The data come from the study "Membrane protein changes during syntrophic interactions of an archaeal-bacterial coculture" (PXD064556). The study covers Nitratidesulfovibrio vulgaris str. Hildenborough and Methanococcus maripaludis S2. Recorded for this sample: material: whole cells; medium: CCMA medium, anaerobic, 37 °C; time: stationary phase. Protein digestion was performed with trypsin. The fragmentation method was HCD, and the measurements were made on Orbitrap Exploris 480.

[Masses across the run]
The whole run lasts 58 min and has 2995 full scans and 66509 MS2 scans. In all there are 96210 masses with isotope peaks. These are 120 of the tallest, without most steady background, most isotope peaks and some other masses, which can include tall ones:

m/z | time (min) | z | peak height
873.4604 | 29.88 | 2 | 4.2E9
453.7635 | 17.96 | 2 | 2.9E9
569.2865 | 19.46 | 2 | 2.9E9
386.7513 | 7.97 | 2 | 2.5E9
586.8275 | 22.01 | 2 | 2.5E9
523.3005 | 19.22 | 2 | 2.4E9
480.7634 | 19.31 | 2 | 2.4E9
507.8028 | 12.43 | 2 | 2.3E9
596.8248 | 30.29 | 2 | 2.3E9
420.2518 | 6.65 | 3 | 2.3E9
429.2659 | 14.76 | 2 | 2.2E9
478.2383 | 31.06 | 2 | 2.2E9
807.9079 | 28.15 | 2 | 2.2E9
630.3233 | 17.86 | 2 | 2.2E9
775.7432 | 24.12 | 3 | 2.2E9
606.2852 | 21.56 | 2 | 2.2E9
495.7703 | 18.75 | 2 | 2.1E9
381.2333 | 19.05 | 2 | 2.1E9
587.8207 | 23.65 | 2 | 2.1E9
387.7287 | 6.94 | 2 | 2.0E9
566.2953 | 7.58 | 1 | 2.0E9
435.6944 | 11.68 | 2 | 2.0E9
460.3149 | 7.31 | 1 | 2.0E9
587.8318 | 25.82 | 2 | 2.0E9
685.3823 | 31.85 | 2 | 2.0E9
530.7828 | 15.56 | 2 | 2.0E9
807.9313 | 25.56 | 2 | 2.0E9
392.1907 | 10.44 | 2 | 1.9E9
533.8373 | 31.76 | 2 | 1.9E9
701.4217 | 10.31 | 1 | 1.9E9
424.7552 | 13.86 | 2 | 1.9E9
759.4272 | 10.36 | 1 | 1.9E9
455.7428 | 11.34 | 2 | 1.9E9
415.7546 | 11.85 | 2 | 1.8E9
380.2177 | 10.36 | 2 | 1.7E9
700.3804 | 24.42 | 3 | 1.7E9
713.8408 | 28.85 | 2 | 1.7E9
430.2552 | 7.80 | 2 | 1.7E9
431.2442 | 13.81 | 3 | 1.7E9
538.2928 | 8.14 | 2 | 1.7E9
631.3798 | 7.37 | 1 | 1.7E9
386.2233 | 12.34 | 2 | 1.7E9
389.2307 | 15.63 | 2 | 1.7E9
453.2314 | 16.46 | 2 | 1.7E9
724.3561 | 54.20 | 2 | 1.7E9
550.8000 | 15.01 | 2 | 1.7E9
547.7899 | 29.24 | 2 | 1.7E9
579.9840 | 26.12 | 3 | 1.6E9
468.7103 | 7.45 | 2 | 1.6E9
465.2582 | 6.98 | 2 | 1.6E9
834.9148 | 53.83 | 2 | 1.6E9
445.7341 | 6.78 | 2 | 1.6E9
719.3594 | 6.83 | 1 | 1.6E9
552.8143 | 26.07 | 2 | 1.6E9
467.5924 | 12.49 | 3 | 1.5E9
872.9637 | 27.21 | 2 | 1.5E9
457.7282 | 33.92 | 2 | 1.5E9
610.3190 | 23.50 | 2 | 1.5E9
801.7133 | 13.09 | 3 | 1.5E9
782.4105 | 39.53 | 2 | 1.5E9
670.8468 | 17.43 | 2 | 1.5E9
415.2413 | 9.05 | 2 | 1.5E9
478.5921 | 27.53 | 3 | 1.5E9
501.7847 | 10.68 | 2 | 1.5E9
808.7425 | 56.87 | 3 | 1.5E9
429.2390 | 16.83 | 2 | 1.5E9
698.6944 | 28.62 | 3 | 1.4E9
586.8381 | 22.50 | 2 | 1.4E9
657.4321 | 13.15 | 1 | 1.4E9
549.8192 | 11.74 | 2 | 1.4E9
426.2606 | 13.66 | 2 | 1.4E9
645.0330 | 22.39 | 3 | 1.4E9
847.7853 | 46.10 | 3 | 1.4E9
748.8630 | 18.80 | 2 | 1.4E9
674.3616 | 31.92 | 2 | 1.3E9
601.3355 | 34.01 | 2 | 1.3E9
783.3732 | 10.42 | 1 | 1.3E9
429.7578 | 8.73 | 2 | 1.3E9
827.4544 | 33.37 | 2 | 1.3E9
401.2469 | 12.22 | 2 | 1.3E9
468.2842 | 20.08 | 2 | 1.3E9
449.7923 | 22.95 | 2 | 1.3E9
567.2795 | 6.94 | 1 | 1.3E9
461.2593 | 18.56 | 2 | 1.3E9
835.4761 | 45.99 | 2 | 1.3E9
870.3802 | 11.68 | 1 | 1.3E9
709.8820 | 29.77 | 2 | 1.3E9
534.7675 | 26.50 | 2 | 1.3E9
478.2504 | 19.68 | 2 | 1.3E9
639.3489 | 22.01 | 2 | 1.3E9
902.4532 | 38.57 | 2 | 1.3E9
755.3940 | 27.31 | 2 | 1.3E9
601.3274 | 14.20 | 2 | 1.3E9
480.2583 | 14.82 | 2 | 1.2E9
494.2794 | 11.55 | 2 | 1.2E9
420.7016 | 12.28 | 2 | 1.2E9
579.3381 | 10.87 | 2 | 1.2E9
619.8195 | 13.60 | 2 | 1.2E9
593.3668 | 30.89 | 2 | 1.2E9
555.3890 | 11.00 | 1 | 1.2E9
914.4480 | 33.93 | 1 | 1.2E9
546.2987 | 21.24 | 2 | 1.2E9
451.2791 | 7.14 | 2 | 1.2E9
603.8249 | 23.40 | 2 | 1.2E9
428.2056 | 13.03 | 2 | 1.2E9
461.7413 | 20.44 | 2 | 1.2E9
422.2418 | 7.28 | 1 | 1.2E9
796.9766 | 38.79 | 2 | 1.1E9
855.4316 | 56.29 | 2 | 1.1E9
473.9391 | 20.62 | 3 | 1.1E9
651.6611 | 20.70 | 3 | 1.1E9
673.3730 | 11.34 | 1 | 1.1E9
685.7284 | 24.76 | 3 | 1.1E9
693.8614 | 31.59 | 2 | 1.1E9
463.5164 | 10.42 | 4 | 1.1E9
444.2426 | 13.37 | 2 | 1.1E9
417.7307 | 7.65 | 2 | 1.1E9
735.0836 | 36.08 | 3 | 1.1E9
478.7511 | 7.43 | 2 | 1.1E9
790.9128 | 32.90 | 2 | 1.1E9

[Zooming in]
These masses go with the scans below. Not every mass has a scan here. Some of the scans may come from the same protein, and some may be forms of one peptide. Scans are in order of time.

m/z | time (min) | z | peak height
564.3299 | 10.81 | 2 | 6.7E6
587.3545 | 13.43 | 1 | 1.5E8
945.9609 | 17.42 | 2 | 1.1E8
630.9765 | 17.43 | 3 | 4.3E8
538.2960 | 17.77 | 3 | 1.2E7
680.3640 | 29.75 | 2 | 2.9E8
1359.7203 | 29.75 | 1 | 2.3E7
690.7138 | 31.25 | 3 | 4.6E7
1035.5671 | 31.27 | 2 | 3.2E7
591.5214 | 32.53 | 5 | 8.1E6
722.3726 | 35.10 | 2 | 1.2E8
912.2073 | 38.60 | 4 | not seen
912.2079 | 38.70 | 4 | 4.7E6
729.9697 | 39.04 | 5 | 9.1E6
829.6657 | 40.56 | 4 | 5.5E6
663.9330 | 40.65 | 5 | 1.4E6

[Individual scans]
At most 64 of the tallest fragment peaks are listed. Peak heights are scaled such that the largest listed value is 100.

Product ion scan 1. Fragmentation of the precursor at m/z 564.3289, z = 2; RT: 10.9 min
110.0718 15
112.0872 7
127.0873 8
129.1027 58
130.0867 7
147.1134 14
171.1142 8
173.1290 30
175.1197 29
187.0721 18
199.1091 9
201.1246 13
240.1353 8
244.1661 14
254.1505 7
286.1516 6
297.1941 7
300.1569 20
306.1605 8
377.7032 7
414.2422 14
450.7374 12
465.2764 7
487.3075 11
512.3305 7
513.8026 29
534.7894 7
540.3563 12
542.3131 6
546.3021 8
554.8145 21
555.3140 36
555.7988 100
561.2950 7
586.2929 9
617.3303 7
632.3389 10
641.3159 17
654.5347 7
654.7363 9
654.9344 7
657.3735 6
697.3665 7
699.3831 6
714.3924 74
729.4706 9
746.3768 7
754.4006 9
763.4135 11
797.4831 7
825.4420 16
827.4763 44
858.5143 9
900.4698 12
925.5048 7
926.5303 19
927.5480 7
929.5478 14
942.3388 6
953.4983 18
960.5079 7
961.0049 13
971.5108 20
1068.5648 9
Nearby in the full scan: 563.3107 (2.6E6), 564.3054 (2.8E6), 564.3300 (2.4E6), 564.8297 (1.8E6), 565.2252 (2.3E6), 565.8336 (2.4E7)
Peptide: TPAEALKAAQK
Est. probability: 90%
Source protein: ABC transporter, periplasmic substrate-binding protein (DVU_3162, Q725I7, Nitratidesulfovibrio vulgaris)
Peak identities: 129.1027: y1-H2O; 130.0867: y1-NH3; 147.1134: y1; 171.1142: a2; 199.1091: b2; 465.2764: y9^2; 513.8026: y10^2; 555.3140: precursor-H2O^2; 729.4706: y7; 858.5143: y8; 929.5478: y9

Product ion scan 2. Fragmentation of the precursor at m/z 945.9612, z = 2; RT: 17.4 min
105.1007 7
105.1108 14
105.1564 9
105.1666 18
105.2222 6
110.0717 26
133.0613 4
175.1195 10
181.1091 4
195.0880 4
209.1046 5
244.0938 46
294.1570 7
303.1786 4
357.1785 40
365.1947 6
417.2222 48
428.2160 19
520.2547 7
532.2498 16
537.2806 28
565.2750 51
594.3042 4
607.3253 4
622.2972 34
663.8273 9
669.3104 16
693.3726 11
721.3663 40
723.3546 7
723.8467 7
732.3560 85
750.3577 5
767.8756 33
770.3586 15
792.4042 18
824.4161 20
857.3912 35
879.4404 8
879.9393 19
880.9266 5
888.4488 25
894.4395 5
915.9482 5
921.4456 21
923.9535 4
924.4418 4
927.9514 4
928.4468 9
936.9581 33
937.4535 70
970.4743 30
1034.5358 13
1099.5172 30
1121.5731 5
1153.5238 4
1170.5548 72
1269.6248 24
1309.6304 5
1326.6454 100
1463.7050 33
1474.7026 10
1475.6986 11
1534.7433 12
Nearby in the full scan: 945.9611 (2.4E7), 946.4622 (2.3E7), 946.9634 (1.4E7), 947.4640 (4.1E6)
Peptide: DQLAHGVAELSTHDNQR
Est. probability: 99%
Source protein: ABC transporter, periplasmic substrate-binding protein (DVU_3162, Q725I7, Nitratidesulfovibrio vulgaris)
Peak identities: 110.0717: imm H; 175.1195: y1; 181.1091: int AH-CO; 195.0880: int HG; 209.1046: int AH; 244.0938: b2; 294.1570: int HGV; 303.1786: y2; 357.1785: b3; 365.1947: int AHGV; 417.2222: y3; 428.2160: b4; 532.2498: y4; 537.2806: a5; 565.2750: b5; 594.3042: a6; 622.2972: b6; 663.8273: y12^2; 669.3104: y5; 693.3726: a7; 721.3663: b7; 723.3546: y13-H2O^2; 723.8467: y13-NH3^2; 732.3560: y13^2; 767.8756: y14^2; 770.3586: y6; 792.4042: b8; 824.4161: y15^2; 857.3912: y7; 879.4404: y16-H2O^2; 879.9393: y16-NH3^2; 888.4488: y16^2; 921.4456: b9; 936.9581: precursor-H2O^2; 937.4535: precursor-NH3^2; 970.4743: y8; 1034.5358: b10; 1099.5172: y9; 1121.5731: b11; 1153.5238: y10-NH3; 1170.5548: y10; 1269.6248: y11; 1309.6304: y12-NH3; 1326.6454: y12; 1463.7050: y13; 1474.7026: b14; 1475.6986: b14 M+1; 1534.7433: y14

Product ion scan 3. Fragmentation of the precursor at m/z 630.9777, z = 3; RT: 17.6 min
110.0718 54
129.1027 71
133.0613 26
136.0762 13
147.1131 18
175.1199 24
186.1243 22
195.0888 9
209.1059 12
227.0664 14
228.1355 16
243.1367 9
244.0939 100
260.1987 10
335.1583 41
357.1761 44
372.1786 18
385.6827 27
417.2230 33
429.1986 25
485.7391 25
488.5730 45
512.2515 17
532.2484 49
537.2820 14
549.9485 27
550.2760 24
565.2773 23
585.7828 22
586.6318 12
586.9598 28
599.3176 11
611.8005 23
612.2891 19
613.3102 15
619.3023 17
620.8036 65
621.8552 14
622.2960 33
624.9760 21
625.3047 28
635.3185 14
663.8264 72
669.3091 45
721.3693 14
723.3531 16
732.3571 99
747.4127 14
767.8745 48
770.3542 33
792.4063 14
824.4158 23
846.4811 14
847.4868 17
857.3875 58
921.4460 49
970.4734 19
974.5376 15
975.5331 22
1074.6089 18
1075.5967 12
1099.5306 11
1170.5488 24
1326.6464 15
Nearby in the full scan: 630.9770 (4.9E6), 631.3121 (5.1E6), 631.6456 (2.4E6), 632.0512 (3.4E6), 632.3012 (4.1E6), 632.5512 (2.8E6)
Same neutral mass as scan 2, at another charge and at about the same time. Shared peaks include that scan's y8, y9, y10, y12, y12^2, y13^2, y14^2 and y15^2.
Peptide: DQLAHGVAELSTHDNQR
Est. probability: 99%
Source protein: ABC transporter, periplasmic substrate-binding protein (DVU_3162, Q725I7, Nitratidesulfovibrio vulgaris)
Peak identities: 110.0718: imm H; 175.1199: y1; 195.0888: int HG; 209.1059: int AH; 227.0664: b2-NH3; 228.1355: int GVA; 243.1367: int EL; 244.0939: b2; 335.1583: y5^2; 357.1761: b3; 385.6827: y6^2; 417.2230: y3; 429.1986: y7^2; 485.7391: y8^2; 512.2515: y14^3; 532.2484: y4; 537.2820: a5; 549.9485: y15^3; 565.2773: b5; 585.7828: y10^2; 622.2960: b6; 624.9760: precursor-H2O^3; 625.3047: precursor-NH3^3; 635.3185: y11^2; 663.8264: y12^2; 669.3091: y5; 721.3693: b7; 723.3531: y13-H2O^2; 732.3571: y13^2; 767.8745: y14^2; 770.3542: y6; 792.4063: b8; 824.4158: y15^2; 857.3875: y7; 921.4460: b9; 970.4734: y8; 1099.5306: y9; 1170.5488: y10; 1326.6464: y12

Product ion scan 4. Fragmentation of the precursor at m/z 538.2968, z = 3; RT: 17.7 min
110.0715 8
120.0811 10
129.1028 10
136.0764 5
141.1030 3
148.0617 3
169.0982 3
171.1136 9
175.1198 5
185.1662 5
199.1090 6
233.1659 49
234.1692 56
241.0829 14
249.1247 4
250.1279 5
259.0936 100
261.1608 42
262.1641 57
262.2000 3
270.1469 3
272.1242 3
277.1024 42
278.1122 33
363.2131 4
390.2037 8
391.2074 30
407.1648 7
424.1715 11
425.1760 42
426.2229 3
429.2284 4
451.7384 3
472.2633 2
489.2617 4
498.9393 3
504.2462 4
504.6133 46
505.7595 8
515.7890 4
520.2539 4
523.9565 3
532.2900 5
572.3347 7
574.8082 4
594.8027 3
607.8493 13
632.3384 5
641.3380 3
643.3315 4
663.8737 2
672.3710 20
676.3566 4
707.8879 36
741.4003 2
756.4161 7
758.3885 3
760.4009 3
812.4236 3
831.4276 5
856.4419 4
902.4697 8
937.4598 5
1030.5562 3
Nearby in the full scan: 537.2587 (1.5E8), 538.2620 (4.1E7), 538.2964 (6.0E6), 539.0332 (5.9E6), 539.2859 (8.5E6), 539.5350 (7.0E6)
Against scan 1, the neutral mass is about 485.23 Da heavier. Recurring here: scan 1's b2. Shifted by that mass, divided by the ion's charge: that scan's y1 to 632.3384 (y5 here), y9^2 to 707.8879 (y13^2 here), y10^2 to 756.4161 (y14^2 here).
Peptide: TPAEALKAAQKEAER
Est. probability: 99%
Source protein: ABC transporter, periplasmic substrate-binding protein (DVU_3162, Q725I7, Nitratidesulfovibrio vulgaris)
Peak identities: 171.1136: a2; 175.1198: y1; 199.1090: b2; 270.1469: b3; 451.7384: y8^2; 472.2633: y13^3; 504.2462: y4; 504.6133: y14^3; 515.7890: y9^2; 532.2900: precursor-H2O^3; 572.3347: y10^2; 607.8493: y11^2; 632.3384: y5; 672.3710: y12^2; 707.8879: y13^2; 756.4161: y14^2; 760.4009: y6; 831.4276: y7; 902.4697: y8; 1030.5562: y9

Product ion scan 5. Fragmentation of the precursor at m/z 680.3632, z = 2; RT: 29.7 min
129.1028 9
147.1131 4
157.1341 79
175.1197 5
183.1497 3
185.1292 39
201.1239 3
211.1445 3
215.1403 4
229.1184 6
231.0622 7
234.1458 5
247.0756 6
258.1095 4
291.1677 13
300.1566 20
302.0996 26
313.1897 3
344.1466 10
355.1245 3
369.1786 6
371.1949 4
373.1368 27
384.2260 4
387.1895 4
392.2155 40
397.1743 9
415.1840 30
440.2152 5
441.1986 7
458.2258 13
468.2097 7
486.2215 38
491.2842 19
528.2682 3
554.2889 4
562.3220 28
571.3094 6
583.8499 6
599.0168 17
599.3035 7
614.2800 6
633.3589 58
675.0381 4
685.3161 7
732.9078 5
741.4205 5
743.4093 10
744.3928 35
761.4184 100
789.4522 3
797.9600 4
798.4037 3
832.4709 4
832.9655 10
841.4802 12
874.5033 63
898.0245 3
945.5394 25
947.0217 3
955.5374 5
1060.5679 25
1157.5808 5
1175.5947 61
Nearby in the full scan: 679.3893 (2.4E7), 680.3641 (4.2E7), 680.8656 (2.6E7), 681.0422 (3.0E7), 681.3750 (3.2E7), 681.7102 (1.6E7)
Peptide: ALDDAIQAAVTGSK
Est. probability: 99%
Source protein: ABC transporter, periplasmic substrate-binding protein (DVU_3162, Q725I7, Nitratidesulfovibrio vulgaris)
Peak identities: 129.1028: y1-H2O; 147.1131: y1; 157.1341: a2; 185.1292: b2; 201.1239: int VT; 229.1184: int LD; 231.0622: int DD; 234.1458: y2; 291.1677: y3; 300.1566: b3; 302.0996: int DDA; 313.1897: int AIQ; 344.1466: int LDD; 384.2260: int AIQA; 387.1895: a4; 392.2155: y4; 397.1743: b4-H2O; 415.1840: b4; 458.2258: a5; 468.2097: b5-H2O; 486.2215: b5; 491.2842: y5; 562.3220: y6; 571.3094: a6; 599.3035: b6; 633.3589: y7; 743.4093: y8-H2O; 744.3928: y8-NH3; 761.4184: y8; 798.4037: b8; 874.5033: y9; 945.5394: y10; 1060.5679: y11; 1157.5808: y12-H2O; 1175.5947: y12

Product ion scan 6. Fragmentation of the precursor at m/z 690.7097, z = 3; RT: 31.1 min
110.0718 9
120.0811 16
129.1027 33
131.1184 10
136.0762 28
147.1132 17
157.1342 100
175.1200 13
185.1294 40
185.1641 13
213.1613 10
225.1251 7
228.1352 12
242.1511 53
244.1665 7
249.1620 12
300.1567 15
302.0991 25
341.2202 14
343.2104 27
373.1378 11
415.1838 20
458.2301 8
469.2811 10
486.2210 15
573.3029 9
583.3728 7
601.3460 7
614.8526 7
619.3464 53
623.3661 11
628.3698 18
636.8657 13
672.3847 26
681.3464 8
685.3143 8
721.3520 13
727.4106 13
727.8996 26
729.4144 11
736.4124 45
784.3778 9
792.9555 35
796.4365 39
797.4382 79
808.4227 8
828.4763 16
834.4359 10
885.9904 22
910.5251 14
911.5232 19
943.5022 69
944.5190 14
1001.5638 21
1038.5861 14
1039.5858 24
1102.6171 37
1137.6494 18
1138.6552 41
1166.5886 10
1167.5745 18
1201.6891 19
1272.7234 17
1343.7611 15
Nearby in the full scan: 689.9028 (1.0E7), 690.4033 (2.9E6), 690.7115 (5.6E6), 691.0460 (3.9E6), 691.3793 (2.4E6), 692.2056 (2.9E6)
Relative to scan 5, this peptide measures about 710.40 Da heavier. The peaks in common include that scan's b2, b3, b4, b5 and y1. Moved by the same mass: scan 5's y3 to 1001.5638 (y10 here), y4 to 1102.6171 (y11 here), y5 to 1201.6891 (y12 here), y6 to 1272.7234 (y13 here), y7 to 1343.7611 (y14 here).
Peptide: ALDDAIQAAVTGSKTPAEALK
Est. probability: 99%
Source protein: ABC transporter, periplasmic substrate-binding protein (DVU_3162, Q725I7, Nitratidesulfovibrio vulgaris)
Peak identities: 129.1027: y1-H2O; 147.1132: y1; 157.1342: a2; 185.1294: b2; 300.1567: b3; 302.0991: int DDA; 415.1838: b4; 458.2301: a5; 486.2210: b5; 601.3460: y12^2; 628.3698: y6; 636.8657: y13^2; 672.3847: y14^2; 727.4106: y15-H2O^2; 727.8996: y15-NH3^2; 729.4144: y7; 736.4124: y15^2; 792.9555: y16^2; 828.4763: y17^2; 885.9904: y18^2; 943.5022: y19^2; 1001.5638: y10; 1102.6171: y11; 1201.6891: y12; 1272.7234: y13; 1343.7611: y14
Apparently also in the isolation window: IQVQLPGLADPAR [z=2] - 175.1200: y1; 242.1511: b2; 341.2202: b3; 343.2104: y3; 469.2811: b4; 796.4365: y8

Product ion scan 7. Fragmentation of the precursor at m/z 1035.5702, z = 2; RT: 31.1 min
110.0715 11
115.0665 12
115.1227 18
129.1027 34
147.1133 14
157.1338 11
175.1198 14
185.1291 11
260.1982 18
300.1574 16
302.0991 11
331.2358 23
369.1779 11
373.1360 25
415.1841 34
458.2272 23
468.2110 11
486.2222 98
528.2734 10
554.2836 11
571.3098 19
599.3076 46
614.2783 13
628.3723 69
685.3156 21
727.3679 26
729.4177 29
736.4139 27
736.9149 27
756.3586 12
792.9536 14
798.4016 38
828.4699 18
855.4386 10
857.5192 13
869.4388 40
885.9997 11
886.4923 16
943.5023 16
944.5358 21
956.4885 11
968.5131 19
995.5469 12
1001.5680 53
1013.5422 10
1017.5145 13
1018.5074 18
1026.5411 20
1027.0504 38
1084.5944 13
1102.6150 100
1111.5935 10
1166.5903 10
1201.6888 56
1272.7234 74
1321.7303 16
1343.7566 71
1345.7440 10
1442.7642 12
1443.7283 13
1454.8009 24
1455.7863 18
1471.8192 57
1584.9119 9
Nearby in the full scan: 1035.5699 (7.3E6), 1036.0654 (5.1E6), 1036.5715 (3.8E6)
Same neutral mass as scan 6, at another charge and at about the same time. The peaks in common include scan 6's y12, y13, y14, y15^2, y16^2, y17^2, y18^2 and y19^2.
Peptide: ALDDAIQAAVTGSKTPAEALK
Est. probability: 99%
Source protein: ABC transporter, periplasmic substrate-binding protein (DVU_3162, Q725I7, Nitratidesulfovibrio vulgaris)
Peak identities: 129.1027: y1-H2O; 147.1133: y1; 157.1338: a2; 185.1291: b2; 260.1982: y2; 300.1574: b3; 302.0991: int DDA; 331.2358: y3; 369.1779: int PAEA; 415.1841: b4; 458.2272: a5; 468.2110: b5-H2O; 486.2222: b5; 571.3098: a6; 599.3076: b6; 628.3723: y6; 727.3679: b7; 729.4177: y7; 736.4139: y15^2; 736.9149: y15^2 M+1; 792.9536: y16^2; 798.4016: b8; 828.4699: y17^2; 857.5192: y8; 869.4388: b9; 885.9997: y18^2; 943.5023: y19^2; 944.5358: y9; 968.5131: b10; 1001.5680: y10; 1027.0504: precursor-NH3^2; 1084.5944: y11-H2O; 1102.6150: y11; 1201.6888: y12; 1272.7234: y13; 1343.7566: y14; 1442.7642: b15; 1454.8009: y15-NH3; 1471.8192: y15; 1584.9119: y16

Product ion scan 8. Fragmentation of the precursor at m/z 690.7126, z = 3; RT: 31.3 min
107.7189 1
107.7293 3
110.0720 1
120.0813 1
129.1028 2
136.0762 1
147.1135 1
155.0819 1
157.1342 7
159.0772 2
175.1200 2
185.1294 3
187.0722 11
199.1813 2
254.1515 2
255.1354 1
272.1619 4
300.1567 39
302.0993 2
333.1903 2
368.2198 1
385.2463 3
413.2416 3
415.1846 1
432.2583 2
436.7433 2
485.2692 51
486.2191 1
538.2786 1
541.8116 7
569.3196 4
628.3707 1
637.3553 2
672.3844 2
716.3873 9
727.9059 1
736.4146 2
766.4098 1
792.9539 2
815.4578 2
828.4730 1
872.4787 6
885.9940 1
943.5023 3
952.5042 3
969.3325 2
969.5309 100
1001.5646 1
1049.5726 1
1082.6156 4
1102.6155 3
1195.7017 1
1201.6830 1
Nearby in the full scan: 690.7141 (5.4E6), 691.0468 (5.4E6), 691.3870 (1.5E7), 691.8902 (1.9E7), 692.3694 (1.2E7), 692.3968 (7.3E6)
Same precursor as scan 6 and at about the same time. The peaks in common include scan 6's y11, y12, y14^2, y15^2, y16^2, y17^2, y18^2 and y19^2.
Peptide: ALDDAIQAAVTGSKTPAEALK
Est. probability: 99%
Source protein: ABC transporter, periplasmic substrate-binding protein (DVU_3162, Q725I7, Nitratidesulfovibrio vulgaris)
Peak identities: 129.1028: y1-H2O; 147.1135: y1; 157.1342: a2; 185.1294: b2; 272.1619: a3; 300.1567: b3; 302.0993: int DDA; 415.1846: b4; 486.2191: b5; 628.3707: y6; 672.3844: y14^2; 727.9059: y15-NH3^2; 736.4146: y15^2; 792.9539: y16^2; 828.4730: y17^2; 885.9940: y18^2; 943.5023: y19^2; 1001.5646: y10; 1102.6155: y11; 1201.6830: y12

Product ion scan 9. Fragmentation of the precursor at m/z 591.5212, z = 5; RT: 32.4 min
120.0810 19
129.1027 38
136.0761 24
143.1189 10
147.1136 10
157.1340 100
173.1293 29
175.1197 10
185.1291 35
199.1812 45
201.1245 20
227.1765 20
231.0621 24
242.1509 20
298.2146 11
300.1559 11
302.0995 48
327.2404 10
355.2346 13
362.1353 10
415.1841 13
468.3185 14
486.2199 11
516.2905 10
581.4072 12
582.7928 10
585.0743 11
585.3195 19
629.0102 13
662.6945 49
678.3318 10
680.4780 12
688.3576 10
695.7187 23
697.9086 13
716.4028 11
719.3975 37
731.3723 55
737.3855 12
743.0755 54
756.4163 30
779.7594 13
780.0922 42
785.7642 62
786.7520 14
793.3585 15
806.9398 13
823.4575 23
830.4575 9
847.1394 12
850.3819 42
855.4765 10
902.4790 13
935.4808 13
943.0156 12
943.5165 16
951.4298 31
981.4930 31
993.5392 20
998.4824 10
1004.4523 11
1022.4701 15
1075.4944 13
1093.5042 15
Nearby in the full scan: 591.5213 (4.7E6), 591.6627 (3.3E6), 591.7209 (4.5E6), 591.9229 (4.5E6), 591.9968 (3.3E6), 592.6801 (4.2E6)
Compared with scan 7, this peptide measures about 883.44 Da heavier. Recurring here: that scan's b2, b3, b4 and b5.
Peptide: ALDDAIQAAVTGSKTPAEALKAAQKEAER
Est. probability: 99%
Source protein: ABC transporter, periplasmic substrate-binding protein (DVU_3162, Q725I7, Nitratidesulfovibrio vulgaris)
Peak identities: 157.1340: a2; 175.1197: y1; 185.1291: b2; 242.1509: int AAV; 300.1559: b3; 302.0995: int DDA; 415.1841: b4; 486.2199: b5; 629.0102: y18^3; 662.6945: y19^3; 695.7187: y20^3; 719.3975: y21^3; 743.0755: y22^3; 756.4163: y14^2; 785.7642: y23^3; 806.9398: y15^2; 823.4575: y24^3; 847.1394: y25^3; 902.4790: y8; 943.0156: y18^2; 943.5165: y18^2 M+1; 993.5392: y19^2
Apparently also in the isolation window: LIAIGIVAATGDETATEK [z=3] - 147.1136: y1; 227.1765: b2; 298.2146: b3; 468.3185: b5; 581.4072: b6; 678.3318: y6; 680.4780: b7; 793.3585: y7; 850.3819: y8; 951.4298: y9; 1022.4701: y10; 1093.5042: y11

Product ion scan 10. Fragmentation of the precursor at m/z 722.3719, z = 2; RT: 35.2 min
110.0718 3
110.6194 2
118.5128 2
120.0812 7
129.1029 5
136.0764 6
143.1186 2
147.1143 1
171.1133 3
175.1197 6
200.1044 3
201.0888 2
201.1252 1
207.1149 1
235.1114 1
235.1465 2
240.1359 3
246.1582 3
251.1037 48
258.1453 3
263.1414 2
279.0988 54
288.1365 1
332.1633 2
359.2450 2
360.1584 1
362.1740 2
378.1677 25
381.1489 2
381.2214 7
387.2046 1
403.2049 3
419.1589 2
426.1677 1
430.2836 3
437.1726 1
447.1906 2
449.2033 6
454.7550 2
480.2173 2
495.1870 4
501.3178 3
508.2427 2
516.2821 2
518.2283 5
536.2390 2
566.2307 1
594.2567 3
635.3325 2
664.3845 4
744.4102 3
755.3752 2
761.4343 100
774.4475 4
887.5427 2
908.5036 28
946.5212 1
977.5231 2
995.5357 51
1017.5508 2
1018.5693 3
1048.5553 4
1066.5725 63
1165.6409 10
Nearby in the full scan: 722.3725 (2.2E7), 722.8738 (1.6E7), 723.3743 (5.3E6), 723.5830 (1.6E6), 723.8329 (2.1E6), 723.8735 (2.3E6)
Peptide: DYVASFPYAAIAR
Est. probability: 99%
Source protein: ABC transporter, periplasmic substrate-binding protein (DVU_3162, Q725I7, Nitratidesulfovibrio vulgaris)
Peak identities: 120.0812: imm F; 136.0764: imm Y; 143.1186: int VA-CO; 171.1133: int VA; 175.1197: y1; 235.1465: int YV-CO; 240.1359: int VAS-H2O; 246.1582: y2; 251.1037: a2; 258.1453: int VAS; 263.1414: int YV; 279.0988: b2; 332.1633: int SFP; 359.2450: y3; 360.1584: b3-H2O; 378.1677: b3; 381.2214: y7^2; 430.2836: y4; 449.2033: b4; 454.7550: y8^2; 501.3178: y5; 508.2427: a5; 516.2821: int PYAAI; 518.2283: b5-H2O; 536.2390: b5; 664.3845: y6; 744.4102: y7-NH3; 761.4343: y7; 908.5036: y8; 977.5231: y9-H2O; 995.5357: y9; 1048.5553: y10-H2O; 1066.5725: y10; 1165.6409: y11

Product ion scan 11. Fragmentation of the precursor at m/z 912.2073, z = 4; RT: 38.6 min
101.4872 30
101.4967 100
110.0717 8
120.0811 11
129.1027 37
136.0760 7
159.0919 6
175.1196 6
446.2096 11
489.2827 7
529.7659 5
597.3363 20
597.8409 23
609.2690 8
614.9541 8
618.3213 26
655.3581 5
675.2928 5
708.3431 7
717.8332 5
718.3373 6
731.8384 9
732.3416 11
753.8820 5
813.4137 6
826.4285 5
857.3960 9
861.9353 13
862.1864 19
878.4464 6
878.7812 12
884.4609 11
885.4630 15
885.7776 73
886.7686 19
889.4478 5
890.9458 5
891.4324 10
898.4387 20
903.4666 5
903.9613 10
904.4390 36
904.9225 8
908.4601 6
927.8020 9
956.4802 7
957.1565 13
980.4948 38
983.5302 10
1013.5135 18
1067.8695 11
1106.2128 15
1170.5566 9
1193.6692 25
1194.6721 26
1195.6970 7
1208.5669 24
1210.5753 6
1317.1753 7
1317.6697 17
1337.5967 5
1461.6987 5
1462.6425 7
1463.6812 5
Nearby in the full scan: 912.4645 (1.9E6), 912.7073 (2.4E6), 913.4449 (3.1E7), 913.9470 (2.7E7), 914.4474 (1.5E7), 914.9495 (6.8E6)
Compared with scan 3, this peptide measures about 1754.89 Da heavier. Shared peaks include scan 3's y1, y7, y10 and y13^2.
Peptide: AMKDYVASFPYAAIARDQLAHGVAELSTHDNQR
Est. probability: 90%
Source protein: ABC transporter, periplasmic substrate-binding protein (DVU_3162, Q725I7, Nitratidesulfovibrio vulgaris)
Peak identities: 110.0717: imm H; 120.0811: imm F; 136.0760: imm Y; 175.1196: y1; 446.2096: b4; 609.2690: b5; 708.3431: b6; 732.3416: y13^2; 857.3960: y7; 878.4464: b16^2; 956.4802: y26^3; 1170.5566: y10; 1317.1753: y24^2; 1317.6697: y24^2 M+1; 1463.6812: y13

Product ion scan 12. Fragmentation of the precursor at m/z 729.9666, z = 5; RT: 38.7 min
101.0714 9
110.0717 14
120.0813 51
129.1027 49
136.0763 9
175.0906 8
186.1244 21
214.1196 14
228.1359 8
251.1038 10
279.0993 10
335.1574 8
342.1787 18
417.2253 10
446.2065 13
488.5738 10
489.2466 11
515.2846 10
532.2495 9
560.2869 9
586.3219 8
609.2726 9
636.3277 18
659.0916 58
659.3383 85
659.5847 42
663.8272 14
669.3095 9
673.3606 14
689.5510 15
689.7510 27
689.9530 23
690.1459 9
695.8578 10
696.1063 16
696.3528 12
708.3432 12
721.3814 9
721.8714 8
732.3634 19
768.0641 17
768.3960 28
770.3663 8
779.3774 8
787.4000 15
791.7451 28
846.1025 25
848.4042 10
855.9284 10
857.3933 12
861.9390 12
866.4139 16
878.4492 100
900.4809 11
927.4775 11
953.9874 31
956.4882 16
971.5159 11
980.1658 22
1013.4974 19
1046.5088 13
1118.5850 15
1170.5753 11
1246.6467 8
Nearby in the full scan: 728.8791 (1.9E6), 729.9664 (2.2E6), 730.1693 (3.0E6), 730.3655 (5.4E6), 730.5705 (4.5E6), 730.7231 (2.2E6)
The same neutral mass as scan 11, at another charge and at about the same time. Recurring here: scan 11's b4, b5, b6, b16^2, y7, y10 and y26^3.
Peptide: AMKDYVASFPYAAIARDQLAHGVAELSTHDNQR
Est. probability: 99%
Source protein: ABC transporter, periplasmic substrate-binding protein (DVU_3162, Q725I7, Nitratidesulfovibrio vulgaris)
Peak identities: 101.0714: imm Q; 110.0717: imm H; 120.0813: imm F; 136.0763: imm Y; 175.0906: a2; 228.1359: int GVA; 335.1574: y5^2; 417.2253: y3; 446.2065: b4; 488.5738: y13^3; 532.2495: y4; 609.2726: b5; 663.8272: y12^2; 669.3095: y5; 689.5510: y31^5; 689.7510: y31^5 M+1; 689.9530: y31^5 M+2; 708.3432: b6; 732.3634: y13^2; 768.0641: y21^3; 768.3960: y21^3 M+1; 770.3663: y6; 779.3774: b7; 791.7451: y22^3; 846.1025: y23^3; 848.4042: b8-H2O; 857.3933: y7; 866.4139: b8; 878.4492: b16^2; 927.4775: y25^3; 956.4882: y26^3; 980.1658: y27^3; 1013.4974: b9; 1170.5753: y10

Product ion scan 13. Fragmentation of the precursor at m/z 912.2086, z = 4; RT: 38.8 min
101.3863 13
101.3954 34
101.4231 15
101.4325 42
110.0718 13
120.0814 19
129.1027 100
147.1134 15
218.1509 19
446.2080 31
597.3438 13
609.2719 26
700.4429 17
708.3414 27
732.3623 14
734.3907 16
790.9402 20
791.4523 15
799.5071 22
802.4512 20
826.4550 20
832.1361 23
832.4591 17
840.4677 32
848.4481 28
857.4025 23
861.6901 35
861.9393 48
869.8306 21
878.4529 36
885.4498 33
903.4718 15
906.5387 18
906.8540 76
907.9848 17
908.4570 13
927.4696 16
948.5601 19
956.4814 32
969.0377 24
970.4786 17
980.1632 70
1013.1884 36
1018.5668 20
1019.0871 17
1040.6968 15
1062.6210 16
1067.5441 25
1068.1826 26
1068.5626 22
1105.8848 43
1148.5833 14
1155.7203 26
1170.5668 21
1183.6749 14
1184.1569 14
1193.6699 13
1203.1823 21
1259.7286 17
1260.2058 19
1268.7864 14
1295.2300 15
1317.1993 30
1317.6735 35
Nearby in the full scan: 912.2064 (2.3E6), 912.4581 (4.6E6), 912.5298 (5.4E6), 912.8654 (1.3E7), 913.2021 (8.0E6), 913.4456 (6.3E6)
The same precursor as scan 11 and at about the same time. Shared peaks include scan 11's b4, b5, b6, b16^2, y7, y10 and y26^3.
Peptide: AMKDYVASFPYAAIARDQLAHGVAELSTHDNQR
Est. probability: 90%
Source protein: ABC transporter, periplasmic substrate-binding protein (DVU_3162, Q725I7, Nitratidesulfovibrio vulgaris)
Peak identities: 110.0718: imm H; 120.0814: imm F; 446.2080: b4; 609.2719: b5; 708.3414: b6; 732.3623: y13^2; 857.4025: y7; 861.6901: y31^4; 861.9393: y31^4 M+1; 878.4529: b16^2; 927.4696: y25^3; 956.4814: y26^3; 970.4786: y8; 980.1632: y27^3; 1013.1884: y28^3; 1067.5441: y29^3; 1105.8848: y30^3; 1148.5833: y31^3; 1170.5668: y10

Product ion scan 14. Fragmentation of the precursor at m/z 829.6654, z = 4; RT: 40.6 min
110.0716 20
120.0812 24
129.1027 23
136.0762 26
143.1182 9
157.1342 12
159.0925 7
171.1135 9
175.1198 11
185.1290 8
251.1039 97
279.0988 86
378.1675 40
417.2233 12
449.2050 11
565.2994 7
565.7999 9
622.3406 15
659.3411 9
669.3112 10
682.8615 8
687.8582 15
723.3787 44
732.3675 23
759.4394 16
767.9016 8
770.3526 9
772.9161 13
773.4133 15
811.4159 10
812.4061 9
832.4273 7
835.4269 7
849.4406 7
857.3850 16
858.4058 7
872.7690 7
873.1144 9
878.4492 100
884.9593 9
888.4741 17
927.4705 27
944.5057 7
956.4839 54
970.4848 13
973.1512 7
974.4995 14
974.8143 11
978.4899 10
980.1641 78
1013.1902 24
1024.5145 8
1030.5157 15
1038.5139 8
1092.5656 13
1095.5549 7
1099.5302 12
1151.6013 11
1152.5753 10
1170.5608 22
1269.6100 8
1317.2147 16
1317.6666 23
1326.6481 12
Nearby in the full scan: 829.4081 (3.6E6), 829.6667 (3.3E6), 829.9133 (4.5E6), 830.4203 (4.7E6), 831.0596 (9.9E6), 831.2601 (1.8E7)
Against scan 12, the neutral mass is about 330.16 Da lighter. The peaks in common include scan 12's y5, y6, y7, y10, y13^2, y25^3, y26^3 and y27^3. Moved by the same mass: that scan's b7 to 449.2050 (b4 here).
Peptide: DYVASFPYAAIARDQLAHGVAELSTHDNQR
Est. probability: 99%
Source protein: ABC transporter, periplasmic substrate-binding protein (DVU_3162, Q725I7, Nitratidesulfovibrio vulgaris)
Peak identities: 110.0716: imm H; 120.0812: imm F; 136.0762: imm Y; 143.1182: int VA-CO; 157.1342: int AI-CO; 171.1135: int VA; 175.1198: y1; 185.1290: int AI; 251.1039: a2; 279.0988: b2; 378.1675: b3; 417.2233: y3; 449.2050: b4; 669.3112: y5; 732.3675: y13^2; 770.3526: y6; 849.4406: b24^3; 857.3850: y7; 878.4492: y24^3; 927.4705: y25^3; 956.4839: y26^3; 970.4848: y8; 980.1641: y27^3; 1013.1902: y28^3; 1099.5302: y9; 1151.6013: y21^2; 1170.5608: y10; 1269.6100: b12; 1326.6481: y12

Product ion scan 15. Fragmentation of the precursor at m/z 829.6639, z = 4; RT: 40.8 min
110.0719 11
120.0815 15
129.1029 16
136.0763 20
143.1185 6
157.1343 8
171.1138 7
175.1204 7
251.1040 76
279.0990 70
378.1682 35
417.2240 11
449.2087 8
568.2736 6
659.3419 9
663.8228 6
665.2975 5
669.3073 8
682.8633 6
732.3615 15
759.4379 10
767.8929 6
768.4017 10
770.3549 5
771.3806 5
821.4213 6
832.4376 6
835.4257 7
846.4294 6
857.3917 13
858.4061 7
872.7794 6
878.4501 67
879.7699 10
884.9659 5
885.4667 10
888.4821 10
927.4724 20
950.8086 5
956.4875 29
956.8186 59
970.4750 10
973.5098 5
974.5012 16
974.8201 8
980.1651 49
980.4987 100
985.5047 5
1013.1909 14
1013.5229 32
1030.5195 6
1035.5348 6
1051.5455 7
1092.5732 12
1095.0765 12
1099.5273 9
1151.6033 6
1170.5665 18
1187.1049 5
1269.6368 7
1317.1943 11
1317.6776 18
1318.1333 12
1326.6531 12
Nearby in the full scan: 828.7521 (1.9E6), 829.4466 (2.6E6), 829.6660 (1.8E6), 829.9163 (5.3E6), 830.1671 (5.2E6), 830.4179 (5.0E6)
The same precursor as scan 14 and at about the same time. Recurring here: that scan's y12, y13^2, y21^2, y24^3, y25^3, y26^3, y27^3 and y28^3.
Peptide: DYVASFPYAAIARDQLAHGVAELSTHDNQR
Est. probability: 99%
Source protein: ABC transporter, periplasmic substrate-binding protein (DVU_3162, Q725I7, Nitratidesulfovibrio vulgaris)
Peak identities: 110.0719: imm H; 120.0815: imm F; 136.0763: imm Y; 143.1185: int VA-CO; 171.1138: int VA; 175.1204: y1; 251.1040: a2; 279.0990: b2; 378.1682: b3; 417.2240: y3; 449.2087: b4; 663.8228: y12^2; 665.2975: b6-H2O; 669.3073: y5; 732.3615: y13^2; 767.8929: y14^2; 768.4017: y14^2 M+1; 770.3549: y6; 857.3917: y7; 878.4501: y24^3; 927.4724: y25^3; 956.4875: y26^3; 956.8186: y26^3 M+1; 970.4750: y8; 980.1651: y27^3; 980.4987: y27^3 M+1; 1013.1909: y28^3; 1013.5229: y28^3 M+1; 1099.5273: y9; 1151.6033: y21^2; 1170.5665: y10; 1187.1049: y22^2; 1269.6368: b12; 1317.1943: y24^2; 1326.6531: y12

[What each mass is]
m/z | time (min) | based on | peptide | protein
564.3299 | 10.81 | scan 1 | TPAEALKAAQK | ABC transporter, periplasmic substrate-binding protein (Q725I7)
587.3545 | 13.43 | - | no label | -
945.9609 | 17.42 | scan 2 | DQLAHGVAELSTHDNQR | ABC transporter, periplasmic substrate-binding protein (Q725I7)
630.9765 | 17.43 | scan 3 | DQLAHGVAELSTHDNQR | ABC transporter, periplasmic substrate-binding protein (Q725I7)
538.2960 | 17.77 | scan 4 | TPAEALKAAQKEAER | ABC transporter, periplasmic substrate-binding protein (Q725I7)
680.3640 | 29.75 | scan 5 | ALDDAIQAAVTGSK | ABC transporter, periplasmic substrate-binding protein (Q725I7)
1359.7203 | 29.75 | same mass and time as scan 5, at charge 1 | ALDDAIQAAVTGSK | ABC transporter, periplasmic substrate-binding protein (Q725I7)
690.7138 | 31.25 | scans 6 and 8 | ALDDAIQAAVTGSKTPAEALK | ABC transporter, periplasmic substrate-binding protein (Q725I7)
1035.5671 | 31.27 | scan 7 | ALDDAIQAAVTGSKTPAEALK | ABC transporter, periplasmic substrate-binding protein (Q725I7)
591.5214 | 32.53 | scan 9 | ALDDAIQAAVTGSKTPAEALKAAQKEAER | ABC transporter, periplasmic substrate-binding protein (Q725I7)
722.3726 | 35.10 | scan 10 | DYVASFPYAAIAR | ABC transporter, periplasmic substrate-binding protein (Q725I7)
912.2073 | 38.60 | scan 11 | AMKDYVASFPYAAIARDQLAHGVAELSTHDNQR | ABC transporter, periplasmic substrate-binding protein (Q725I7)
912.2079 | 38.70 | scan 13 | AMKDYVASFPYAAIARDQLAHGVAELSTHDNQR | ABC transporter, periplasmic substrate-binding protein (Q725I7)
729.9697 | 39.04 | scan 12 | AMKDYVASFPYAAIARDQLAHGVAELSTHDNQR | ABC transporter, periplasmic substrate-binding protein (Q725I7)
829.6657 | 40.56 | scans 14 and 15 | DYVASFPYAAIARDQLAHGVAELSTHDNQR | ABC transporter, periplasmic substrate-binding protein (Q725I7)
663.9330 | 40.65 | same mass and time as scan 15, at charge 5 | DYVASFPYAAIARDQLAHGVAELSTHDNQR | ABC transporter, periplasmic substrate-binding protein (Q725I7)

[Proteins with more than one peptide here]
- Scans 1, 2, 3, 4, 5, 6, 7, 8, 9, 10, 11, 12, 13, 14 and 15: 9 peptides of ABC transporter, periplasmic substrate-binding protein (DVU_3162, Q725I7, Nitratidesulfovibrio vulgaris). These scans cover residues 360-392 and 396-424 of its 431 residues.